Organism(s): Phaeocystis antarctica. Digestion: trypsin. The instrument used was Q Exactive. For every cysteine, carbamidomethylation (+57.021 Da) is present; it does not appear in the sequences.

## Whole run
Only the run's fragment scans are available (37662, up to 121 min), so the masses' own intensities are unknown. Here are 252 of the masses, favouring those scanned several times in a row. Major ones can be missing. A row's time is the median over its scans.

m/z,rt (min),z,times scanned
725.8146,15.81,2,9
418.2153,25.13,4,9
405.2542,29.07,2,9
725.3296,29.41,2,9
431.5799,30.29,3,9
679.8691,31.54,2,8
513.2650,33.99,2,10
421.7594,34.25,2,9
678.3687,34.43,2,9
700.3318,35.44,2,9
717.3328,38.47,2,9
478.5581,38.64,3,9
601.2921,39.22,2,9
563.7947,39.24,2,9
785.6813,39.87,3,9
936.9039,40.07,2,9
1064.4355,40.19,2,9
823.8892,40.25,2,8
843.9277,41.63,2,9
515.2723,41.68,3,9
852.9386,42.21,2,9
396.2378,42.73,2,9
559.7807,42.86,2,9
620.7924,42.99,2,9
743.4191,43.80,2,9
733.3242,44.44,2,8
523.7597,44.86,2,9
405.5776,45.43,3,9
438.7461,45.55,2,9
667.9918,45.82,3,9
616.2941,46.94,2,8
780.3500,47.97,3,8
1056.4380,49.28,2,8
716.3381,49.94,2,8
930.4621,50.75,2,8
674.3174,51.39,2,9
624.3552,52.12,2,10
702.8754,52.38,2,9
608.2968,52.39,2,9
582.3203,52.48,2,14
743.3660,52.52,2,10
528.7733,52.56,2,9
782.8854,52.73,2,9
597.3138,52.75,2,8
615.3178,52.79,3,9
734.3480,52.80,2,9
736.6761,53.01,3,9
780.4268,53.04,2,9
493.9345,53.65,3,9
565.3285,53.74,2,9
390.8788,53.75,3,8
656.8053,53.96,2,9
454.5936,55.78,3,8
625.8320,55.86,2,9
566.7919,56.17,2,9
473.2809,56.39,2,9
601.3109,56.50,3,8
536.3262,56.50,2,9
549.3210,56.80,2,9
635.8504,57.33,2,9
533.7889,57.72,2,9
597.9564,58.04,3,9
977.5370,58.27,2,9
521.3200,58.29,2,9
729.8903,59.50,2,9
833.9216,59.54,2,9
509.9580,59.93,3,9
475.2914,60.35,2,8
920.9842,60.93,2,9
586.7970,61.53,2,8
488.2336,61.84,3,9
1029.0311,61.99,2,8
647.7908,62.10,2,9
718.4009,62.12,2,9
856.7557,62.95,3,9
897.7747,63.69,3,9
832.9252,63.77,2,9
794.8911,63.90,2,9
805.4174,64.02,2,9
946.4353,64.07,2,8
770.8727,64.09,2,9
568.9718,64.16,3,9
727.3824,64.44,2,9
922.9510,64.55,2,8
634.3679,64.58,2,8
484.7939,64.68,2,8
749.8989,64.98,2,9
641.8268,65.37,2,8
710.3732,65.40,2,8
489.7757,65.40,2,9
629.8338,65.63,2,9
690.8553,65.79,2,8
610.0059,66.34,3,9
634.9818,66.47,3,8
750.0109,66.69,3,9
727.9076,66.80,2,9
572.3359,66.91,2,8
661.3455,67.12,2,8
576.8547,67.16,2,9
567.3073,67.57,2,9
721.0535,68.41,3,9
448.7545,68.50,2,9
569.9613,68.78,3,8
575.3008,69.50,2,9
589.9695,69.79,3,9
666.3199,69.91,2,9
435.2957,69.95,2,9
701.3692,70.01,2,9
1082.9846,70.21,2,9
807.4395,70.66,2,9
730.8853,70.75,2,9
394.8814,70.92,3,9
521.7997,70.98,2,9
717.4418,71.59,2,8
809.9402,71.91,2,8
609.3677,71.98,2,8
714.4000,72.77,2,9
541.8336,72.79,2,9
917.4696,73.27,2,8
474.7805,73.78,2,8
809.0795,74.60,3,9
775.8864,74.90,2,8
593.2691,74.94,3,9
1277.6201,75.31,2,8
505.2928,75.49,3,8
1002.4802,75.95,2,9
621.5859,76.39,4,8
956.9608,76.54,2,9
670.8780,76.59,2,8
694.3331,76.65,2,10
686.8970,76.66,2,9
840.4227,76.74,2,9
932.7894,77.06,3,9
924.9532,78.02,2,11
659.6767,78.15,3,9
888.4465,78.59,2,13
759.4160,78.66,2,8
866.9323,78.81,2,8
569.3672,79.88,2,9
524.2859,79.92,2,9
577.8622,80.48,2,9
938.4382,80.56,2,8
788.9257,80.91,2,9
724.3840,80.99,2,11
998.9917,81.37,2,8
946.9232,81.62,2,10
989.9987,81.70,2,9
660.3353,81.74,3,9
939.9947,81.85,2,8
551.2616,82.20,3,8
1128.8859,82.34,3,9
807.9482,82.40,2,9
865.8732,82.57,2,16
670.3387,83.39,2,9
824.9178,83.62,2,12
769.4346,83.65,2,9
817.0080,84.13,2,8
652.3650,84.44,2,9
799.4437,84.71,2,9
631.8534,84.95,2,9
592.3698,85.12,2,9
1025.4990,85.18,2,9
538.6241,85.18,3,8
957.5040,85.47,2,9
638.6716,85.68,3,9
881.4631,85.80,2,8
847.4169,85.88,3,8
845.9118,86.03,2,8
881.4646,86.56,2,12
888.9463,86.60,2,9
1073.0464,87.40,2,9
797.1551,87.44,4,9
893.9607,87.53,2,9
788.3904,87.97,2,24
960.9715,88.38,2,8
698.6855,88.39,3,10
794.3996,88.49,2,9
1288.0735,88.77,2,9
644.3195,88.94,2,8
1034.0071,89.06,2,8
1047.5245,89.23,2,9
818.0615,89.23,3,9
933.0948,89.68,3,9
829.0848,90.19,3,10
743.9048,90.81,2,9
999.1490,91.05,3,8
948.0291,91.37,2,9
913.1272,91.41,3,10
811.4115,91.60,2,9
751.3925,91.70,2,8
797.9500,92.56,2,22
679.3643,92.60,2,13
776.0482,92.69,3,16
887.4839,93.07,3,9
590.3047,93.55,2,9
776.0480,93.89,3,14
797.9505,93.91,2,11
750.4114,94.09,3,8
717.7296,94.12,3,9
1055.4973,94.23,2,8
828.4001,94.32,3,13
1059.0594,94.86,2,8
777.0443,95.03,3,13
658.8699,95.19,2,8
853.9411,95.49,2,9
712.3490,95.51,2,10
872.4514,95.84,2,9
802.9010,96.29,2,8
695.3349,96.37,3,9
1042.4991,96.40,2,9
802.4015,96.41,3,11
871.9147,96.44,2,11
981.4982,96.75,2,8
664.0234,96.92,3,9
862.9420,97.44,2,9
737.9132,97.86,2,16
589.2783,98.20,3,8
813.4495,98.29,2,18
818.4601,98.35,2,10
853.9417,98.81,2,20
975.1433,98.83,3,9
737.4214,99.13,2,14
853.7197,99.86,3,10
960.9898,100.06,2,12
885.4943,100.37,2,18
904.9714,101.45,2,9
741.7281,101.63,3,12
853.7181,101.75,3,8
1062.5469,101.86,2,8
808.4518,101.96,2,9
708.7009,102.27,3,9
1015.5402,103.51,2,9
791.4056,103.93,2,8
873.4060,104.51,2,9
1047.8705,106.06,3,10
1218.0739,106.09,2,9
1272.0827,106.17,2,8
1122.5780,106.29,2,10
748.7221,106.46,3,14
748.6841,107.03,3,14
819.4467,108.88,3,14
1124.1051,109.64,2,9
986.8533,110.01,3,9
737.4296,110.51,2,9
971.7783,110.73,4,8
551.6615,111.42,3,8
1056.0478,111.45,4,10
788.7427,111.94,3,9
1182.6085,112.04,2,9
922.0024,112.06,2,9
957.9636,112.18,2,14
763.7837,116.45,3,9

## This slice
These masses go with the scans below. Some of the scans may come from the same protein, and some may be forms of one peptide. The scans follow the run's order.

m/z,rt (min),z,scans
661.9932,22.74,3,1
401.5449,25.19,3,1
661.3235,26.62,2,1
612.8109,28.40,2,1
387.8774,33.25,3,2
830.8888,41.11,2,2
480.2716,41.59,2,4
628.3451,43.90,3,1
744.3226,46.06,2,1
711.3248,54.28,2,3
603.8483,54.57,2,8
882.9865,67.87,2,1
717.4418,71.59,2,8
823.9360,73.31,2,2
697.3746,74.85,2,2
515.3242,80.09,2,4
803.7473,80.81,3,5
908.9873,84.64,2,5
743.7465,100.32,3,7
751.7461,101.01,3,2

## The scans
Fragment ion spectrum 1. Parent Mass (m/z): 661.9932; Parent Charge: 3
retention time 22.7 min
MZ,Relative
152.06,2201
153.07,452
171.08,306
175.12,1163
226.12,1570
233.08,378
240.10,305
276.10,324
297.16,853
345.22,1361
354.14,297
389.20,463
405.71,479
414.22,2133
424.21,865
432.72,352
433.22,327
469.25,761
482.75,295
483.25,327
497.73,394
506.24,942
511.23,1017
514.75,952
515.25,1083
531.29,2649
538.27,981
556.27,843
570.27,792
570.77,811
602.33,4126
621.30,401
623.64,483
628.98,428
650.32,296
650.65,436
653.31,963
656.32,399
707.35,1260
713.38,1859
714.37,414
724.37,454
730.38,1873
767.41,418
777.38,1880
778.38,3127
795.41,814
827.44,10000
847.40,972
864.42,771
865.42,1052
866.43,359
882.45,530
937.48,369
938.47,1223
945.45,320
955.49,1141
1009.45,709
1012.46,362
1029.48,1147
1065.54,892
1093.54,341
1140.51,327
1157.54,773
Fragment annotation: y1+ 175.12, internal QP 226.12, b2-NH3+ 240.10, internal M[+15.9949]Q 276.10, internal PQA 297.16, y3+ 345.22, b3-H2O+ 354.14, b7-H2O++ 389.20, y8-NH3++ 405.71, y8++ 414.22, b8-H2O++ 432.72, b8-NH3++ 433.22, y9-H2O++ 469.25, b9-H2O++ 506.24, b4-NH3+ 511.23, b9++ 515.25, y5+ 531.29, b10-H2O++ 570.27, b10-H2O++ M+1 570.77, y6+ 602.33, precursor-NH3+++ 656.32, b6-NH3+ 707.35, b6+ 724.37, y7+ 730.38, a7+ 767.41, b7-NH3+ 778.38, b7+ 795.41, y8+ 827.44, y16++ 864.42, b8-NH3+ 865.42, y9-H2O+ 937.48, y9-NH3+ 938.47, y9+ 955.49, b9-NH3+ 1012.46, b9+ 1029.48, b10-CH4SO+ 1093.54, b10-NH3+ 1140.51, b10+ 1157.54
Best candidate: QQDRPVASM[+15.9949]QPQAGEAVR
Est. probability: 99%
Other possibilities: nothing close
Source protein: WD repeat-containing protein 92 (PANT1444_LOCUS377, A0A7S0H8N8)

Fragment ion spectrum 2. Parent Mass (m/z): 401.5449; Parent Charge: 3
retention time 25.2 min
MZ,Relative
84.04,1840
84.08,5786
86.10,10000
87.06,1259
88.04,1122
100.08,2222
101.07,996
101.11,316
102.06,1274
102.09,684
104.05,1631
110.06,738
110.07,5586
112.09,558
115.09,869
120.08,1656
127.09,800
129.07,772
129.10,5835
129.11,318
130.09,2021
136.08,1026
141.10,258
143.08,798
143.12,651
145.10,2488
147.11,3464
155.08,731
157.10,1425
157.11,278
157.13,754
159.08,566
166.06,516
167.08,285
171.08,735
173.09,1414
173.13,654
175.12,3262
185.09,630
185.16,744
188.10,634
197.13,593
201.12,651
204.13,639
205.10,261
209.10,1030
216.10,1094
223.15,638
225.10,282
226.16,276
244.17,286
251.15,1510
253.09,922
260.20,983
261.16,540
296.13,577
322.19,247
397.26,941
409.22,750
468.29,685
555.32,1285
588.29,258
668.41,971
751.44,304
Fragment annotation: imm. K-NH3 84.08, imm. L/I 86.10, imm. N 87.06, imm. K 101.11, imm. M 104.05, imm. H 110.07, y1-H2O+ 129.10, y1-NH3+ 130.09, a2+ 145.10, y1+ 147.11, b2-H2O+ 155.08, b2+ 173.09, y2+ 260.20, internal SAH 296.13, internal AHL 322.19, y3+ 397.26, internal LSAH 409.22, y4+ 468.29, y5+ 555.32, y6+ 668.41, y7-CH4SO+ 751.44
Best candidate: ATNTM[+15.9949]LSAHLK
Est. probability: 99%
Other possibilities: nothing close
Source protein: Isocitrate dehydrogenase (NADP(+)) (PANT1444_LOCUS1262, A0A7S0H6H7)

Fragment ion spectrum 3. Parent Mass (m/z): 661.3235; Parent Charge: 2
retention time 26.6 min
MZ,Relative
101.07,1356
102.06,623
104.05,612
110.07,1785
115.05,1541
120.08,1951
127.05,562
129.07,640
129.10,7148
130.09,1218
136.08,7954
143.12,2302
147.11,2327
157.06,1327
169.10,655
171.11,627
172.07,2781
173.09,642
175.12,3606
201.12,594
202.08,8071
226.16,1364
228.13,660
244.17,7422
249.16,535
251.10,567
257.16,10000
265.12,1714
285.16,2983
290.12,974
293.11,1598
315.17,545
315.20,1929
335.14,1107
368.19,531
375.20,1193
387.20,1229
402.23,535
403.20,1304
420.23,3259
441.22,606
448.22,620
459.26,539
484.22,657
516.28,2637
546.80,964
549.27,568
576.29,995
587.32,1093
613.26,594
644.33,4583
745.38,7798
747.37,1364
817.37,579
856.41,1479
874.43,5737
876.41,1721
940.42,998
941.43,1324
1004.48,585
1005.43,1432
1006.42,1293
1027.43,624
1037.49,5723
Fragment annotation: internal GA-CO 101.07, imm. E 102.06, b2+ 115.05, internal GA 129.07, y1-H2O+ 129.10, y1-NH3+ 130.09, imm. Y 136.08, internal GL-CO 143.12, y1+ 147.11, internal AP 169.10, internal GL 171.11, b3+ 172.07, internal GGS 202.08, y2-H2O+ 226.16, internal GGL 228.13, y2+ 244.17, a4+ 257.16, internal YE-CO 265.12, b4+ 285.16, internal YE 293.11, y3+ 315.20, y4+ 402.23, a5+ 420.23, b5+ 448.22, y5+ 459.26, y6+ 516.28, y7+ 587.32, y8+ 644.33, y9+ 745.38, y10-H2O+ 856.41, y10+ 874.43, y11+ 1037.49
Best candidate: GGGLYETGAGGSAPK
Est. probability: 99%
Other possibilities: nothing close
Source protein: Isocitrate dehydrogenase (NADP(+)) (PANT1444_LOCUS1262, A0A7S0H6H7)

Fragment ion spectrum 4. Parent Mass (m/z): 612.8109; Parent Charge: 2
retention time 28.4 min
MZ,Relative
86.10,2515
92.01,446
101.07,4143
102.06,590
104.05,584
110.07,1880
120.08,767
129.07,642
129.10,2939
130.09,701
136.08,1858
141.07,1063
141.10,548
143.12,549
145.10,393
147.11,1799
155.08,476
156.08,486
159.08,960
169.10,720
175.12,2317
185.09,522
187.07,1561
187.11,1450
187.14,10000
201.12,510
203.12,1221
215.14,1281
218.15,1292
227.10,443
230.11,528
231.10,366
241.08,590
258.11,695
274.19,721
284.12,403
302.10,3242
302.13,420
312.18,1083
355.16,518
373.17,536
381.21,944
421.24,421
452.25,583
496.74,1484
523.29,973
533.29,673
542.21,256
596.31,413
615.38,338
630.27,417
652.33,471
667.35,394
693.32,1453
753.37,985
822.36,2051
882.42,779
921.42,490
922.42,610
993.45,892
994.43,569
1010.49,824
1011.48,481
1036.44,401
Fragment annotation: imm. L/I 86.10, imm. Q 101.07, imm. E 102.06, y1-H2O+ 129.10, y1-NH3+ 130.09, imm. Y 136.08, y1+ 147.11, a2+ 187.14, y2-NH3+ 201.12, b2+ 215.14, y2+ 218.15, internal TEA-H2O 284.12, internal TEA 302.13, internal TEAA 373.17, y3+ 381.21, y4+ 452.25, y9-H2O++ 496.74, y5+ 523.29, y6+ 652.33, y7+ 753.37, y8+ 882.42, y9-NH3+ 993.45, y9+ 1010.49
Best candidate: TIQETEAAYAK
Est. probability: 99%
Other possibilities: nothing close
Source protein: Deflagellation inducible protein (PANT1444_LOCUS4791, A0A7S0HB52)

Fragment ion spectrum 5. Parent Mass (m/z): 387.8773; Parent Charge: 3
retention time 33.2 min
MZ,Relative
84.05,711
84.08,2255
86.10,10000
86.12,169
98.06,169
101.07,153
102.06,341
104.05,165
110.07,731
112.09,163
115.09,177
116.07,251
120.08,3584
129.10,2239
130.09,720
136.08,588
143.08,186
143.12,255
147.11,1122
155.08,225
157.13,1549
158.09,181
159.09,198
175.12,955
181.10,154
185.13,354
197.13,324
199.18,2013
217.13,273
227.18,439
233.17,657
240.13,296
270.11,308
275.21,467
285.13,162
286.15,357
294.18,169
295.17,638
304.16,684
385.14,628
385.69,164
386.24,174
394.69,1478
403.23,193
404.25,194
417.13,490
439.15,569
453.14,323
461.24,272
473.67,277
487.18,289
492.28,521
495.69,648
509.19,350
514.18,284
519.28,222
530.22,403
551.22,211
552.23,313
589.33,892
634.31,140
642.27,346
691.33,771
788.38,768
Fragment annotation: imm. E-H2O 84.05, imm. K-NH3 84.08, imm. L/I 86.10, imm. E 102.06, imm. F 120.08, y1-H2O+ 129.10, y1-NH3+ 130.09, y1+ 147.11, internal PG 155.08, a2+ 199.18, b2+ 227.18, internal PGD 270.11, y2+ 275.21, internal PGDD 385.14, y7-H2O++ 385.69, y3-H2O+ 386.24, y7++ 394.69, y3+ 404.25, internal PGDDE 514.18, y4+ 519.28, y5+ 634.31, internal PGDDEK 642.27, y6+ 691.33, y7+ 788.38
Best candidate: IIFPGDDEKK
Est. probability: 99%
Other possibilities: nothing close
Source protein: Carbamoyl-phosphate synthase small subunit N-terminal domain-containing protein (PANT1444_LOCUS1871, A0A7S0H7A4)

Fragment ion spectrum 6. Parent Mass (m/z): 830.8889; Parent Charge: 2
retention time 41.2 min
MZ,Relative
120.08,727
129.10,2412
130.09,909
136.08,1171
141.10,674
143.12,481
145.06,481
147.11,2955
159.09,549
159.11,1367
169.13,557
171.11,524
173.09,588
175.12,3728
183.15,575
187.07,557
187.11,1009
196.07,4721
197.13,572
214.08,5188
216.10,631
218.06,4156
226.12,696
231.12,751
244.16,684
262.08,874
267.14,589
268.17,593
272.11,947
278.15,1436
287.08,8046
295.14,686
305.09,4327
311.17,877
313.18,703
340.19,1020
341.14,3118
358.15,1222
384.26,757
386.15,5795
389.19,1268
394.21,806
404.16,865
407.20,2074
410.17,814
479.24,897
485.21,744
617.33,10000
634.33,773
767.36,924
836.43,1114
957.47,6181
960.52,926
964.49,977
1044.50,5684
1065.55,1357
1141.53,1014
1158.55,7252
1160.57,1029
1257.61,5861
Fragment annotation: y1-H2O+ 129.10, y1-NH3+ 130.09, y1+ 147.11, internal SV-CO 159.11, internal SV 187.11, b2+ 218.06, y2+ 278.15, b3-H2O+ 287.08, b3+ 305.09, internal VVN 313.18, internal EPI 340.19, internal PNE 341.14, b4-H2O+ 386.15, y3-H2O+ 389.19, b4+ 404.16, y3+ 407.20, y8++ 479.24, y5+ 617.33, y8+ 957.47, y9+ 1044.50, y10+ 1158.55, y11+ 1257.61
Best candidate: GCSVVNSPNEPIEMK
Est. probability: 99%
Other possibilities: nothing close
Source protein: peptide-methionine (S)-S-oxide reductase (PANT1444_LOCUS16880, A0A7S0F3Q0)

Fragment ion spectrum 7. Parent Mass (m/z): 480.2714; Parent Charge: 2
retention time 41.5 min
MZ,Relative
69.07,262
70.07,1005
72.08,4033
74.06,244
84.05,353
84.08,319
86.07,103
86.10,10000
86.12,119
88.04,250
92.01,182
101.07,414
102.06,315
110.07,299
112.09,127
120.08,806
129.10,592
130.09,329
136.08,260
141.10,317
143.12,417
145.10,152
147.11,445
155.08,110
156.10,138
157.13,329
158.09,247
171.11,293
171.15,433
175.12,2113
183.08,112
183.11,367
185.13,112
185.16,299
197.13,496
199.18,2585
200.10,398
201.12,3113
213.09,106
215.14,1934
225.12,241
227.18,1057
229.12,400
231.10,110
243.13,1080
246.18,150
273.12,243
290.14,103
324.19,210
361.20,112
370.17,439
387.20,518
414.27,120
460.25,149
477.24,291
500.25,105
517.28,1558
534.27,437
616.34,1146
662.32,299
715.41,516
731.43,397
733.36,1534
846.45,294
Fragment annotation: imm. P 70.07, imm. Q-NH3 84.05, imm. L/I 86.10, imm. D 88.04, imm. Q 101.07, imm. R-NH3 112.09, imm. F 120.08, internal LA-CO 157.13, y1-NH3+ 158.09, y1+ 175.12, internal LA 185.13, a2+ 199.18, internal AQ 200.10, internal PD 213.09, b2+ 227.18, y2-NH3+ 273.12, y2+ 290.14, y3-NH3+ 370.17, y3+ 387.20, internal LAQF 460.25, y4+ 534.27, y5+ 662.32, y6+ 733.36, y7+ 846.45
Best candidate: ILAQFPDR
Est. probability: 99%
Other possibilities: nothing close
Source protein: Isocitrate dehydrogenase (NADP(+)) (PANT1444_LOCUS1262, A0A7S0H6H7)

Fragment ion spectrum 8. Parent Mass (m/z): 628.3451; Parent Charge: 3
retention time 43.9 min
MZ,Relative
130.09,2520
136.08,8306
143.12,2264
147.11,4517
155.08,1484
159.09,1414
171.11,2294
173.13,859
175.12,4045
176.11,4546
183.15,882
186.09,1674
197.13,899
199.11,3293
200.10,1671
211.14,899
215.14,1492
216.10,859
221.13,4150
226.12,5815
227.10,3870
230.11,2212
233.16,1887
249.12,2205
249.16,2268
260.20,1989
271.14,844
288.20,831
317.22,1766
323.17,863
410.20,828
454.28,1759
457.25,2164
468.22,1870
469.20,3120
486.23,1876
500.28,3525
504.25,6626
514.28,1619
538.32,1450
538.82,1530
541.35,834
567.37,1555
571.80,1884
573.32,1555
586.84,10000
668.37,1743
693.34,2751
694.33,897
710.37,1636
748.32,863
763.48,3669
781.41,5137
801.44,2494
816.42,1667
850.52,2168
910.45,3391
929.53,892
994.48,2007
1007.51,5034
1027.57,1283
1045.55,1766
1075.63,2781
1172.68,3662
Fragment annotation: y1-NH3+ 130.09, y1+ 147.11, b2+ 200.10, y2+ 260.20, b3+ 271.14, y3+ 317.22, internal PQP 323.17, internal PPQS 410.20, y4+ 454.28, b5-H2O+ 468.22, b5-NH3+ 469.20, b5+ 486.23, y10++ 538.32, y5+ 567.37, y11++ 586.84, b7-H2O+ 693.34, y7+ 763.48, y8+ 850.52, y10+ 1075.63, y11+ 1172.68
Best candidate: QAANTPQPPQSPVLHGLK
Est. probability: 99%
Other possibilities: nothing close
Source protein: Carbamoyl-phosphate synthase small subunit N-terminal domain-containing protein (PANT1444_LOCUS1871, A0A7S0H7A4)

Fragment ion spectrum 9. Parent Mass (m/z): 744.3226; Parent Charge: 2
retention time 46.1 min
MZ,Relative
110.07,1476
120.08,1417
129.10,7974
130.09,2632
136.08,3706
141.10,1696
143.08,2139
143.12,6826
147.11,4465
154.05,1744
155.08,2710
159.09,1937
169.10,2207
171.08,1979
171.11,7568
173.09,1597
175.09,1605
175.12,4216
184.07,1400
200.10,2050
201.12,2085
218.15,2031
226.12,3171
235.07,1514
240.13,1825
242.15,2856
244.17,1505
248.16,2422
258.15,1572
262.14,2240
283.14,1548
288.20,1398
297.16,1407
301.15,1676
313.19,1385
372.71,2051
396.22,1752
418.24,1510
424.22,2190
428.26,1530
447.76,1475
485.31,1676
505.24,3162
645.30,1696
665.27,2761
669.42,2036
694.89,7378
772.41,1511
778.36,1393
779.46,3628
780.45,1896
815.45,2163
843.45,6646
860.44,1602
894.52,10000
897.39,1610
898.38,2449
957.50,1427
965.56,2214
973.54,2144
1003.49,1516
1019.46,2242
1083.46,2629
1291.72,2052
Fragment annotation: y1-H2O+ 129.10, y1-NH3+ 130.09, a2+ 143.12, y1+ 147.11, imm. W 159.09, b2+ 171.11, b3-H2O+ 240.13, b3+ 258.15, y2+ 262.14, y4+ 505.24, y5+ 665.27, y6+ 778.36, y9-CH4SO+ 1019.46, y9+ 1083.46
Best candidate: GLSM[+15.9949]GTM[+15.9949]ICGWDK
Est. probability: 99%
Other possibilities: nothing close
Source protein: Proteasome subunit beta (PANT1444_LOCUS4347, A0A7S0E685)

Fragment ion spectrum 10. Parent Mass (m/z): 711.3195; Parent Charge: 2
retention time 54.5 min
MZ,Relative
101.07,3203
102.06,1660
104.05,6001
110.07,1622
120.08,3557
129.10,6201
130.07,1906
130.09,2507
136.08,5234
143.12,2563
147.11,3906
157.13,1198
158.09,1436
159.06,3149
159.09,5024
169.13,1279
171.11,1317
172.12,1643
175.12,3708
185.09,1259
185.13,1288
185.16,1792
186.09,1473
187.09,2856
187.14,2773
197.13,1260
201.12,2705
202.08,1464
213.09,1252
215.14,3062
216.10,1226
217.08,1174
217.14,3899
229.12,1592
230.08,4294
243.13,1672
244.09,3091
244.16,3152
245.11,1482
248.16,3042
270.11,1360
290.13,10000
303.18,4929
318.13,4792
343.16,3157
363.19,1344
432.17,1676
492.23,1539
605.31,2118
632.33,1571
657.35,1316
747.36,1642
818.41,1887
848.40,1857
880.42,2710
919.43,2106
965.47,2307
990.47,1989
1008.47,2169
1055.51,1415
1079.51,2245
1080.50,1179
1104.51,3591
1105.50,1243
Fragment annotation: imm. E 102.06, imm. M 104.05, y1-H2O+ 129.10, y1-NH3+ 130.09, y1+ 147.11, imm. W 159.09, y2+ 248.16, a2+ 290.13, b2+ 318.13, y3+ 363.19, b3+ 432.17, y4+ 492.23, y5+ 605.31, y7+ 848.40, y8+ 919.43, y9+ 990.47, y10+ 1104.51
Best candidate: MWNAANELEDTK
Est. probability: 90%
Other possibilities: nothing close
Source protein: Isocitrate dehydrogenase (NADP(+)) (PANT1444_LOCUS1262, A0A7S0H6H7)

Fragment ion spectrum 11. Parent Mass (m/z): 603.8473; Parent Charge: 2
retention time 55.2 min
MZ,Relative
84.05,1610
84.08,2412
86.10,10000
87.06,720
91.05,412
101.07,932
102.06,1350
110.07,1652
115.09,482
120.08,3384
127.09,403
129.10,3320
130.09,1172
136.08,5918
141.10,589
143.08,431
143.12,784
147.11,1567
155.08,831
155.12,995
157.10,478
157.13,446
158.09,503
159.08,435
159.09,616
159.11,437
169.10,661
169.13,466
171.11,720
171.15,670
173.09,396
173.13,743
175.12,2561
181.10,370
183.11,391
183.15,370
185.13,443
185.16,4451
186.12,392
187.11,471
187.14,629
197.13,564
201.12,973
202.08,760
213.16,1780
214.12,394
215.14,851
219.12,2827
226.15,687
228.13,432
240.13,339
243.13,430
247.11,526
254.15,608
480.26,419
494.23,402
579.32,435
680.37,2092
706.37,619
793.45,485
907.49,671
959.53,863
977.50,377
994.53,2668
Fragment annotation: imm. Q-NH3 84.05, imm. L/I 86.10, imm. N 87.06, imm. Q 101.07, imm. Y 136.08, y1-NH3+ 158.09, internal LS-CO 173.13, y1+ 175.12, internal LS-H2O 183.11, a2+ 185.16, internal IT-CO 187.14, internal IT-H2O 197.13, internal LS 201.12, internal SN 202.08, b2+ 213.16, internal IT 215.14, internal NI 228.13, y4+ 579.32, y5+ 680.37, y6+ 793.45, y7+ 907.49, y8-NH3+ 977.50, y8+ 994.53
Best candidate: VLSNITLQYR
Est. probability: 99%
Other possibilities: nothing close
Source protein: Proteasome subunit beta (PANT1444_LOCUS4347, A0A7S0E685)

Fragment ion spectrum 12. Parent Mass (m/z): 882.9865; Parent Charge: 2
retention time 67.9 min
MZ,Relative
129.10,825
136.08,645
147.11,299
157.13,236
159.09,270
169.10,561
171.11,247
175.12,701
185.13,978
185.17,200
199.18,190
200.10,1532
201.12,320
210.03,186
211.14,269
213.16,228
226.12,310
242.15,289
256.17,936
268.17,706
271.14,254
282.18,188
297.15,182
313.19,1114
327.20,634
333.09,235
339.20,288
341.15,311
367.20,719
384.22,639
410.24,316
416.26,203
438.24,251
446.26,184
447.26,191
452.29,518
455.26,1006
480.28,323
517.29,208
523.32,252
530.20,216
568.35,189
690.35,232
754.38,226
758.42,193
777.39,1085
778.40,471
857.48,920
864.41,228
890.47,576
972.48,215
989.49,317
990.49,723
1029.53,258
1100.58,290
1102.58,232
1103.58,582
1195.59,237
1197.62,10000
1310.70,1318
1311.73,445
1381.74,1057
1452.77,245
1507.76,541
Fragment annotation: internal LA-CO 157.13, internal PA 169.10, internal VA 171.11, y1+ 175.12, internal LA 185.13, b2+ 200.10, internal LP 211.14, internal PAG 226.12, internal QL 242.15, internal LAA 256.17, internal ALP 282.18, b3+ 313.19, internal LPAG 339.20, internal PAGD 341.15, b4-NH3+ 367.20, b4+ 384.22, y3+ 416.26, b5-NH3+ 438.24, b5+ 455.26, b6+ 568.35, y7+ 758.42, y8+ 857.48, b10-H2O+ 890.47, y10+ 1029.53, y11+ 1100.58, y12+ 1197.62, y13+ 1310.70, y14+ 1381.74, y15+ 1452.77
Best candidate: AQLAALPAGDVAAAELQR
Est. probability: 99%
Other possibilities: nothing close
Source protein: Ubiquitin carboxyl-terminal hydrolase (PANT1444_LOCUS3890, A0A7S0E4U7)

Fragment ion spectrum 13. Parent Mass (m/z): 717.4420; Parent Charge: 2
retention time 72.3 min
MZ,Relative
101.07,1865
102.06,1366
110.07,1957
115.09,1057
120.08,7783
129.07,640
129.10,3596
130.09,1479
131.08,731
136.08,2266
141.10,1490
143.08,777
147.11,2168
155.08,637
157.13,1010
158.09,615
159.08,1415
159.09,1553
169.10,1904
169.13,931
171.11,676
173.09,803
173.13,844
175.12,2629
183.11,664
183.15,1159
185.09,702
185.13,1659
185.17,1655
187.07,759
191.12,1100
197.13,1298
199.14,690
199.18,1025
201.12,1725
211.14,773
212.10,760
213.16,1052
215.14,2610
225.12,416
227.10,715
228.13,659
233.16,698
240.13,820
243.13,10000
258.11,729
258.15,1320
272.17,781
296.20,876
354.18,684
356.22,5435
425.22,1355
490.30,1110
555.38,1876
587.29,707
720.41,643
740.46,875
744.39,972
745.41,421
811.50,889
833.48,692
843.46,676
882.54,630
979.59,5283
Fragment annotation: imm. E 102.06, y1-H2O+ 129.10, y1-NH3+ 130.09, y1+ 147.11, a2+ 215.14, b2-H2O+ 225.12, internal PAA 240.13, b2+ 243.13, internal PVV 296.20, internal PAAGG 354.18, b3+ 356.22, internal PAAGGA 425.22, y11++ 490.30, y5+ 555.38, y9+ 811.50, y10+ 882.54, y11+ 979.59
Best candidate: IELVPAAGGAPVVLK
Est. probability: 99%
Other possibilities: nothing close
Source protein: Isocitrate dehydrogenase (NADP(+)) (PANT1444_LOCUS1262, A0A7S0H6H7)

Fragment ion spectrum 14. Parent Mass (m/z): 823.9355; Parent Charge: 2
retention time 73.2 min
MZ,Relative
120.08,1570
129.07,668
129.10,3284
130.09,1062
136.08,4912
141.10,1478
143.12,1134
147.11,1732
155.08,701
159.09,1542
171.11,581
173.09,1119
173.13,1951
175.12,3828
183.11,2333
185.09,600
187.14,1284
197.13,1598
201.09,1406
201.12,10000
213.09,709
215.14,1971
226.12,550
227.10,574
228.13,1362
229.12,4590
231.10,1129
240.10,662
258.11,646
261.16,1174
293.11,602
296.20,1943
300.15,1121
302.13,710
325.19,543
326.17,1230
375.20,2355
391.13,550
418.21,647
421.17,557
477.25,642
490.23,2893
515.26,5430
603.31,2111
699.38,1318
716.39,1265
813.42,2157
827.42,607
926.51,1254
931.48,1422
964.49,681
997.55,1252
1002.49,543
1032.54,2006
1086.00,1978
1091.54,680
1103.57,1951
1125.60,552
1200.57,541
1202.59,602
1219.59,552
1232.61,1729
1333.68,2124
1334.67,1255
Fragment annotation: y1-H2O+ 129.10, y1-NH3+ 130.09, y1+ 147.11, a2+ 173.13, b2-H2O+ 183.11, b2+ 201.12, y2+ 261.16, b3-H2O+ 296.20, internal TEA 302.13, y3+ 375.20, y4+ 490.23, y5+ 603.31, y6-NH3+ 699.38, b7+ 716.39, y7-NH3+ 827.42, b9+ 931.48, y9+ 1032.54, y10+ 1103.57, y11+ 1232.61
Best candidate: VTLTEATSQLLDNNK
Est. probability: 99%
Other possibilities: nothing close
Source protein: Isocitrate dehydrogenase (NADP(+)) (PANT1444_LOCUS1262, A0A7S0H6H7)

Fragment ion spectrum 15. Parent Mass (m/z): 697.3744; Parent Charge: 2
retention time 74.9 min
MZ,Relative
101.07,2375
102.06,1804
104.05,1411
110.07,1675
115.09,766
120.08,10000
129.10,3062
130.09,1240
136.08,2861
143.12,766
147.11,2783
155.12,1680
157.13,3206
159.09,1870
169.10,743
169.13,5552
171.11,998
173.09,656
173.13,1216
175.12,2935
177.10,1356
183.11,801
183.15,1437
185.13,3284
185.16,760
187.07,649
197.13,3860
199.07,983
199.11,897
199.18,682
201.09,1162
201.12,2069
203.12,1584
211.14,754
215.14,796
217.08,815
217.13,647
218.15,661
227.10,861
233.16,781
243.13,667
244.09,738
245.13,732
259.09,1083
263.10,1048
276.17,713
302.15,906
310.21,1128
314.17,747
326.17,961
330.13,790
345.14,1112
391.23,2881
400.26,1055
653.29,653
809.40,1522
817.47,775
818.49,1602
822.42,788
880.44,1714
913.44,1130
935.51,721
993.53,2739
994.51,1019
Fragment annotation: imm. E 102.06, imm. F 120.08, y1-H2O+ 129.10, y1-NH3+ 130.09, y1+ 147.11, a2+ 177.10, b3+ 302.15, internal PVL 310.21, y3+ 391.23, y7+ 809.40, y8+ 880.44, y9+ 993.53
Best candidate: GFPVLATTSEPFK
Est. probability: 99%
Other possibilities: nothing close
Source protein: Ribosome maturation factor RimP (PANT1444_LOCUS15094, A0A7S0F0Y2)

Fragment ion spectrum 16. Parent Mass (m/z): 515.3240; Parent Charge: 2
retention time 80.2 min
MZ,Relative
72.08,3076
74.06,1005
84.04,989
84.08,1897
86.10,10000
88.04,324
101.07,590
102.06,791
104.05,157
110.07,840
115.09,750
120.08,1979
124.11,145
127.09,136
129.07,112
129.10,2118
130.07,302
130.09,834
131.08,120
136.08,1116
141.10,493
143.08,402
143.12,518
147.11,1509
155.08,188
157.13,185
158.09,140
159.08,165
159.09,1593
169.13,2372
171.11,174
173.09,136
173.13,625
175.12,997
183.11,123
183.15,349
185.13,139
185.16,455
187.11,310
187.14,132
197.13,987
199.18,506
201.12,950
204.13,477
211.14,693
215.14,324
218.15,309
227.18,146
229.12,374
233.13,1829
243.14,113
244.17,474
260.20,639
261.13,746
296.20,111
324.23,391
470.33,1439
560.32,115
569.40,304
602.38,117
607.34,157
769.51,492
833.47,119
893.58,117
Fragment annotation: imm. V 72.08, imm. K-NH3 84.08, imm. L/I 86.10, imm. M 104.05, y1-H2O+ 129.10, y1-NH3+ 130.09, y1+ 147.11, internal LS-CO 173.13, internal LS-H2O 183.11, internal PL-CO 183.15, b2-CH4SO+ 197.13, internal LL-CO 199.18, internal LS 201.12, internal PL 211.14, internal LL 227.18, a2+ 233.13, y2+ 260.20, b2+ 261.13, internal PLL 324.23, y4+ 470.33, b5+ 560.32, y5+ 569.40, y7+ 769.51
Best candidate: M[+15.9949]LSIVPLLK
Est. probability: 99%
Other possibilities: nothing close
Source protein: Isocitrate dehydrogenase (NADP(+)) (PANT1444_LOCUS1262, A0A7S0H6H7)

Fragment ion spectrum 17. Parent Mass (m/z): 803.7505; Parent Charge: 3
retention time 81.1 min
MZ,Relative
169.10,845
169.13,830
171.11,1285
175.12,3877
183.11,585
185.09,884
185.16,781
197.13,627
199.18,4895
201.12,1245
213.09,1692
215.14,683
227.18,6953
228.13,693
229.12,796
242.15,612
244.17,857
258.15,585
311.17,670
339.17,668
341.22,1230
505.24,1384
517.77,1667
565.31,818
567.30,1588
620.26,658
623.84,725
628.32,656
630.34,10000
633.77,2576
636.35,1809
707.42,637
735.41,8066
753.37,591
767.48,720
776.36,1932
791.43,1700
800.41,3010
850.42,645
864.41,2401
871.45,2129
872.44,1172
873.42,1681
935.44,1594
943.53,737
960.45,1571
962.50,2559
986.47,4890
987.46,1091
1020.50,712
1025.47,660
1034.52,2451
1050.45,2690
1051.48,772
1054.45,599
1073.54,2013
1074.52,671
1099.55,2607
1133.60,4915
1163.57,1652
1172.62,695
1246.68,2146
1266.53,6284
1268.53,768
Fragment annotation: b2+ 171.11, y1+ 175.12, a3+ 244.17, b10++ 517.77, b11++ 567.30, b12++ 623.84, y5+ 630.34, b6+ 636.35, a7+ 707.42, b7+ 735.41, y7-CH4SO+ 800.41, y7+ 864.41, y8-CH4SO+ 871.45, y8+ 935.44, y9-CH4SO+ 986.47, b10+ 1034.52, y10-CH4SO+ 1099.55, b11+ 1133.60, y10+ 1163.57, b12+ 1246.68
Best candidate: GITNLHVPSDVIIDASM[+15.9949]PCVVR
Est. probability: 99%
Other possibilities: nothing close
Source protein: Isocitrate dehydrogenase (NADP(+)) (PANT1444_LOCUS1262, A0A7S0H6H7)

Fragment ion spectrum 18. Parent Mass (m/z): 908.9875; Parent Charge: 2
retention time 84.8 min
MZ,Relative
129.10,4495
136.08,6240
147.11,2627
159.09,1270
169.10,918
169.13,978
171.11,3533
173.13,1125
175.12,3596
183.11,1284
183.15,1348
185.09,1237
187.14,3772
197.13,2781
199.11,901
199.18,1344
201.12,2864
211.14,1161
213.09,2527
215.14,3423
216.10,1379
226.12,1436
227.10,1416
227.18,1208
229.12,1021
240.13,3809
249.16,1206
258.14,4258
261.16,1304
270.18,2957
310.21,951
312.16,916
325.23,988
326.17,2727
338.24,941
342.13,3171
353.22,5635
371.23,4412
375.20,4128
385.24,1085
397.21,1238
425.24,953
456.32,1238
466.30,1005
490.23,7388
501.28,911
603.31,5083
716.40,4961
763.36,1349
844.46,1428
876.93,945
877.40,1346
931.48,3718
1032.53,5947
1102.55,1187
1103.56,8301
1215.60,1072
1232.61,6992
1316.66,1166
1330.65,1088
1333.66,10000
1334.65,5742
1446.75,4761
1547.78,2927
Against scan 14, the neutral mass is about 170.10 Da heavier. The peaks in common include scan 14's y1+, y2+, y3+, y4+, y5+, y9+, y10+ and y11+. Moved by the same mass: scan 14's b2+ to 371.23 (b4+ here).
Fragment annotation: y1-H2O+ 129.10, y1+ 147.11, b2+ 171.11, internal VT-CO 173.13, internal VT-H2O 183.11, internal TL-CO 187.14, internal TL-H2O 197.13, internal LL-CO 199.18, internal VT 201.12, internal TL 215.14, internal SQ 216.10, internal LL 227.18, internal LD 229.12, internal GVT-H2O 240.13, internal GVT 258.14, y2+ 261.16, b3+ 270.18, b4-H2O+ 353.22, b4+ 371.23, y3+ 375.20, b5-H2O+ 466.30, y4+ 490.23, y5+ 603.31, y6+ 716.40, y7+ 844.46, y8+ 931.48, y9+ 1032.53, y10+ 1103.56, y11-NH3+ 1215.60, y11+ 1232.61, y12+ 1333.66, y13+ 1446.75, y14+ 1547.78
Best candidate: LGVTLTEATSQLLDNNK
Est. probability: 99%
Other possibilities: nothing close
Source protein: Isocitrate dehydrogenase (NADP(+)) (PANT1444_LOCUS1262, A0A7S0H6H7)

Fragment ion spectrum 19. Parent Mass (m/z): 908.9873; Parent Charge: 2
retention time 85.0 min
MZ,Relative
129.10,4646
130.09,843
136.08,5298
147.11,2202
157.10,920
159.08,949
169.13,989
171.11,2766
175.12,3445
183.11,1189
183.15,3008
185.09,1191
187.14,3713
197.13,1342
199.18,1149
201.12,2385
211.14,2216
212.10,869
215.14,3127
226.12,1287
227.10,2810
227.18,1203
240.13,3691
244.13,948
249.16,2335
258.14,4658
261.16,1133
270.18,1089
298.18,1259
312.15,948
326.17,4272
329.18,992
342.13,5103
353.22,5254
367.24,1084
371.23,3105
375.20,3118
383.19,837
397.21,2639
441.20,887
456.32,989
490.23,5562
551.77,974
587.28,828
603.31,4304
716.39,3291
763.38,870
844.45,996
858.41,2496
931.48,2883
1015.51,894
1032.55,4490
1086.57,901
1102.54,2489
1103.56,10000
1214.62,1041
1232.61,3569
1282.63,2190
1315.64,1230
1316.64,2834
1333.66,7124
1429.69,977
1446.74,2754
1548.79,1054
The same precursor as scan 18 and at about the same time. Recurring here: scan 18's y6+, y7+, y8+, y9+, y10+, y11+, y12+ and y13+.
Fragment annotation: y1-H2O+ 129.10, y1-NH3+ 130.09, y1+ 147.11, internal GV 157.10, b2+ 171.11, internal VT-H2O 183.11, internal TL-CO 187.14, internal TL-H2O 197.13, internal LL-CO 199.18, internal VT 201.12, internal TL 215.14, internal LL 227.18, internal GVT-H2O 240.13, y2-NH3+ 244.13, internal GVT 258.14, y2+ 261.16, b3+ 270.18, internal SQL 329.18, b4-H2O+ 353.22, b4+ 371.23, y3+ 375.20, y4+ 490.23, y5+ 603.31, y6+ 716.39, y7+ 844.45, y8+ 931.48, y9-NH3+ 1015.51, y9+ 1032.55, y10+ 1103.56, y11-H2O+ 1214.62, y11+ 1232.61, y12-H2O+ 1315.64, y12-NH3+ 1316.64, y12+ 1333.66, y13+ 1446.74
Best candidate: LGVTLTEATSQLLDNNK
Est. probability: 99%
Other possibilities: nothing close
Source protein: Isocitrate dehydrogenase (NADP(+)) (PANT1444_LOCUS1262, A0A7S0H6H7)

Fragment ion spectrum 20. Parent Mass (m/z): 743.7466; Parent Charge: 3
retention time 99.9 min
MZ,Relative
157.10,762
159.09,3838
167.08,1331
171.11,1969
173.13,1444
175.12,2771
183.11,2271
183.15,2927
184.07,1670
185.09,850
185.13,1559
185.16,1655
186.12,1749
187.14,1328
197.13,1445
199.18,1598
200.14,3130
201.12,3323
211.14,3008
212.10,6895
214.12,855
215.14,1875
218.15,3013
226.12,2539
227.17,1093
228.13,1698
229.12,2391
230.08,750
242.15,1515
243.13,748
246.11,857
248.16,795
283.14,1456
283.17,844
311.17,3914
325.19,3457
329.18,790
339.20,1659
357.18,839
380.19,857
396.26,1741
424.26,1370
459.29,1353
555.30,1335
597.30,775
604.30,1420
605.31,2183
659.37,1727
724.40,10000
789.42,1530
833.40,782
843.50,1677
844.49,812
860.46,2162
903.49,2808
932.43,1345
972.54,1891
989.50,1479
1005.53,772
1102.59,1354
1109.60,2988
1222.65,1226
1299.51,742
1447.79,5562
Fragment annotation: a2+ 183.15, y2-H2O+ 200.14, y2-NH3+ 201.12, b2+ 211.14, y2+ 218.15, internal SAS 246.11, internal PNV 311.17, b3+ 325.19, y3-NH3+ 329.18, internal IPQ 339.20, internal LHE 380.19, a4+ 396.26, b4+ 424.26, y4+ 459.29, y10++ 555.30, internal PQLHE 605.31, y6+ 659.37, y13++ 724.40, y8+ 843.50, y17++ 903.49, y9+ 972.54, y10+ 1109.60, y13+ 1447.79
Best candidate: LPNVSASIPQLHEAIAELQAK
Est. probability: 99%
Other possibilities: nothing close
Source protein: Isocitrate dehydrogenase (NADP(+)) (PANT1444_LOCUS1262, A0A7S0H6H7)

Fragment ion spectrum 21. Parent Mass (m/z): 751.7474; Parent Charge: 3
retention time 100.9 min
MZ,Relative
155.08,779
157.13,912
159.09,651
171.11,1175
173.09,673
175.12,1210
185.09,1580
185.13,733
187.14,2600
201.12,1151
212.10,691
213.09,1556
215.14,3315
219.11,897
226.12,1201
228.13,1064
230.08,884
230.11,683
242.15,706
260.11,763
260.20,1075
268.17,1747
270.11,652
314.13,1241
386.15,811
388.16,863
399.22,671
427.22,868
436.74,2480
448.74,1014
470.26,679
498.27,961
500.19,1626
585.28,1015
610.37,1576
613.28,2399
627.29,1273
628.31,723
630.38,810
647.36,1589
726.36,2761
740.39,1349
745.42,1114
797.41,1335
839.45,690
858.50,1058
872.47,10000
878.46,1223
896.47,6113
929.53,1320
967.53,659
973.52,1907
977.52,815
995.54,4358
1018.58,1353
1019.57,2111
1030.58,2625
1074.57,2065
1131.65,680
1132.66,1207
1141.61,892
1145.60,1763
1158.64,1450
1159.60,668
Fragment annotation: internal AT-H2O 155.08, internal LA-CO 157.13, internal LG 171.11, internal AT 173.09, internal PD-CO 185.09, internal LA 185.13, y3++ 187.14, internal PD 213.09, internal TL 215.14, internal PQ 226.12, internal NI 228.13, y2+ 260.20, internal PDT 314.13, internal PQC 386.15, internal CNI 388.16, internal ELGV 399.22, internal PDTL 427.22, y7++ 436.74, internal PQCN 500.19, internal PQCNI 613.28, y5+ 647.36, b7+ 726.36, b8+ 839.45, y7+ 872.47, b9-H2O+ 878.46, b9+ 896.47, y8+ 973.52, b10+ 995.54, y9+ 1074.57, y10+ 1145.60
Best candidate: VPDTLAELGVLATTPQCNIIK
Est. probability: 99%
Other possibilities: nothing close
Source protein: Isocitrate dehydrogenase (NADP(+)) (PANT1444_LOCUS1262, A0A7S0H6H7)

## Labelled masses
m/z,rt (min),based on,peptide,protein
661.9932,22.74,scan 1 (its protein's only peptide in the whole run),QQDRPVASM[+15.9949]QPQAGEAVR,WD repeat-containing protein 92 (A0A7S0H8N8) (rests on one peptide)
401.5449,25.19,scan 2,ATNTM[+15.9949]LSAHLK,Isocitrate dehydrogenase (NADP(+)) (A0A7S0H6H7)
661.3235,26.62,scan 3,GGGLYETGAGGSAPK,Isocitrate dehydrogenase (NADP(+)) (A0A7S0H6H7)
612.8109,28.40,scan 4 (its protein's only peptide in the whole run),TIQETEAAYAK,Deflagellation inducible protein (A0A7S0HB52) (rests on one peptide)
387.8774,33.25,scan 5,IIFPGDDEKK,Carbamoyl-phosphate synthase small subunit N-terminal domain-containing protein (A0A7S0H7A4)
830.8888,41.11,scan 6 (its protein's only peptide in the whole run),GCSVVNSPNEPIEMK,peptide-methionine (S)-S-oxide reductase (A0A7S0F3Q0) (rests on one peptide)
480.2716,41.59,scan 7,ILAQFPDR,Isocitrate dehydrogenase (NADP(+)) (A0A7S0H6H7)
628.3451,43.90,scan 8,QAANTPQPPQSPVLHGLK,Carbamoyl-phosphate synthase small subunit N-terminal domain-containing protein (A0A7S0H7A4)
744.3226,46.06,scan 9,GLSM[+15.9949]GTM[+15.9949]ICGWDK,Proteasome subunit beta (A0A7S0E685)
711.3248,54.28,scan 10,MWNAANELEDTK,Isocitrate dehydrogenase (NADP(+)) (A0A7S0H6H7)
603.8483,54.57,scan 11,VLSNITLQYR,Proteasome subunit beta (A0A7S0E685)
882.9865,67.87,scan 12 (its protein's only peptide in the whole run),AQLAALPAGDVAAAELQR,Ubiquitin carboxyl-terminal hydrolase (A0A7S0E4U7) (rests on one peptide)
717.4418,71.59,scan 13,IELVPAAGGAPVVLK,Isocitrate dehydrogenase (NADP(+)) (A0A7S0H6H7)
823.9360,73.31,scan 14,VTLTEATSQLLDNNK,Isocitrate dehydrogenase (NADP(+)) (A0A7S0H6H7)
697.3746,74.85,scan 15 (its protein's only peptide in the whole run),GFPVLATTSEPFK,Ribosome maturation factor RimP (A0A7S0F0Y2) (rests on one peptide)
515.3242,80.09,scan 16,M[+15.9949]LSIVPLLK,Isocitrate dehydrogenase (NADP(+)) (A0A7S0H6H7)
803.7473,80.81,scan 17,GITNLHVPSDVIIDASM[+15.9949]PCVVR,Isocitrate dehydrogenase (NADP(+)) (A0A7S0H6H7)
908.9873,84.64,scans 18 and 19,LGVTLTEATSQLLDNNK,Isocitrate dehydrogenase (NADP(+)) (A0A7S0H6H7)
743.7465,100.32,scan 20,LPNVSASIPQLHEAIAELQAK,Isocitrate dehydrogenase (NADP(+)) (A0A7S0H6H7)
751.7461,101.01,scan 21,VPDTLAELGVLATTPQCNIIK,Isocitrate dehydrogenase (NADP(+)) (A0A7S0H6H7)

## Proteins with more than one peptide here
- Scans 2, 3, 7, 10, 13, 14, 16, 17, 18, 19, 20 and 21: 11 peptides of Isocitrate dehydrogenase (NADP(+)) (PANT1444_LOCUS1262, A0A7S0H6H7). These scans cover residues 72-79, 86-127, 222-236, 270-280, 362-383, 388-399, 591-614 and 655-671 of its 761 residues.
- Scans 5 and 8: 2 peptides of Carbamoyl-phosphate synthase small subunit N-terminal domain-containing protein (PANT1444_LOCUS1871, A0A7S0H7A4). These scans cover residues 17-34 and 215-224 of its 274 residues.
- Scans 9 and 11: 2 peptides of Proteasome subunit beta (PANT1444_LOCUS4347, A0A7S0E685). These scans cover residues 136-145 and 148-160 of its 259 residues.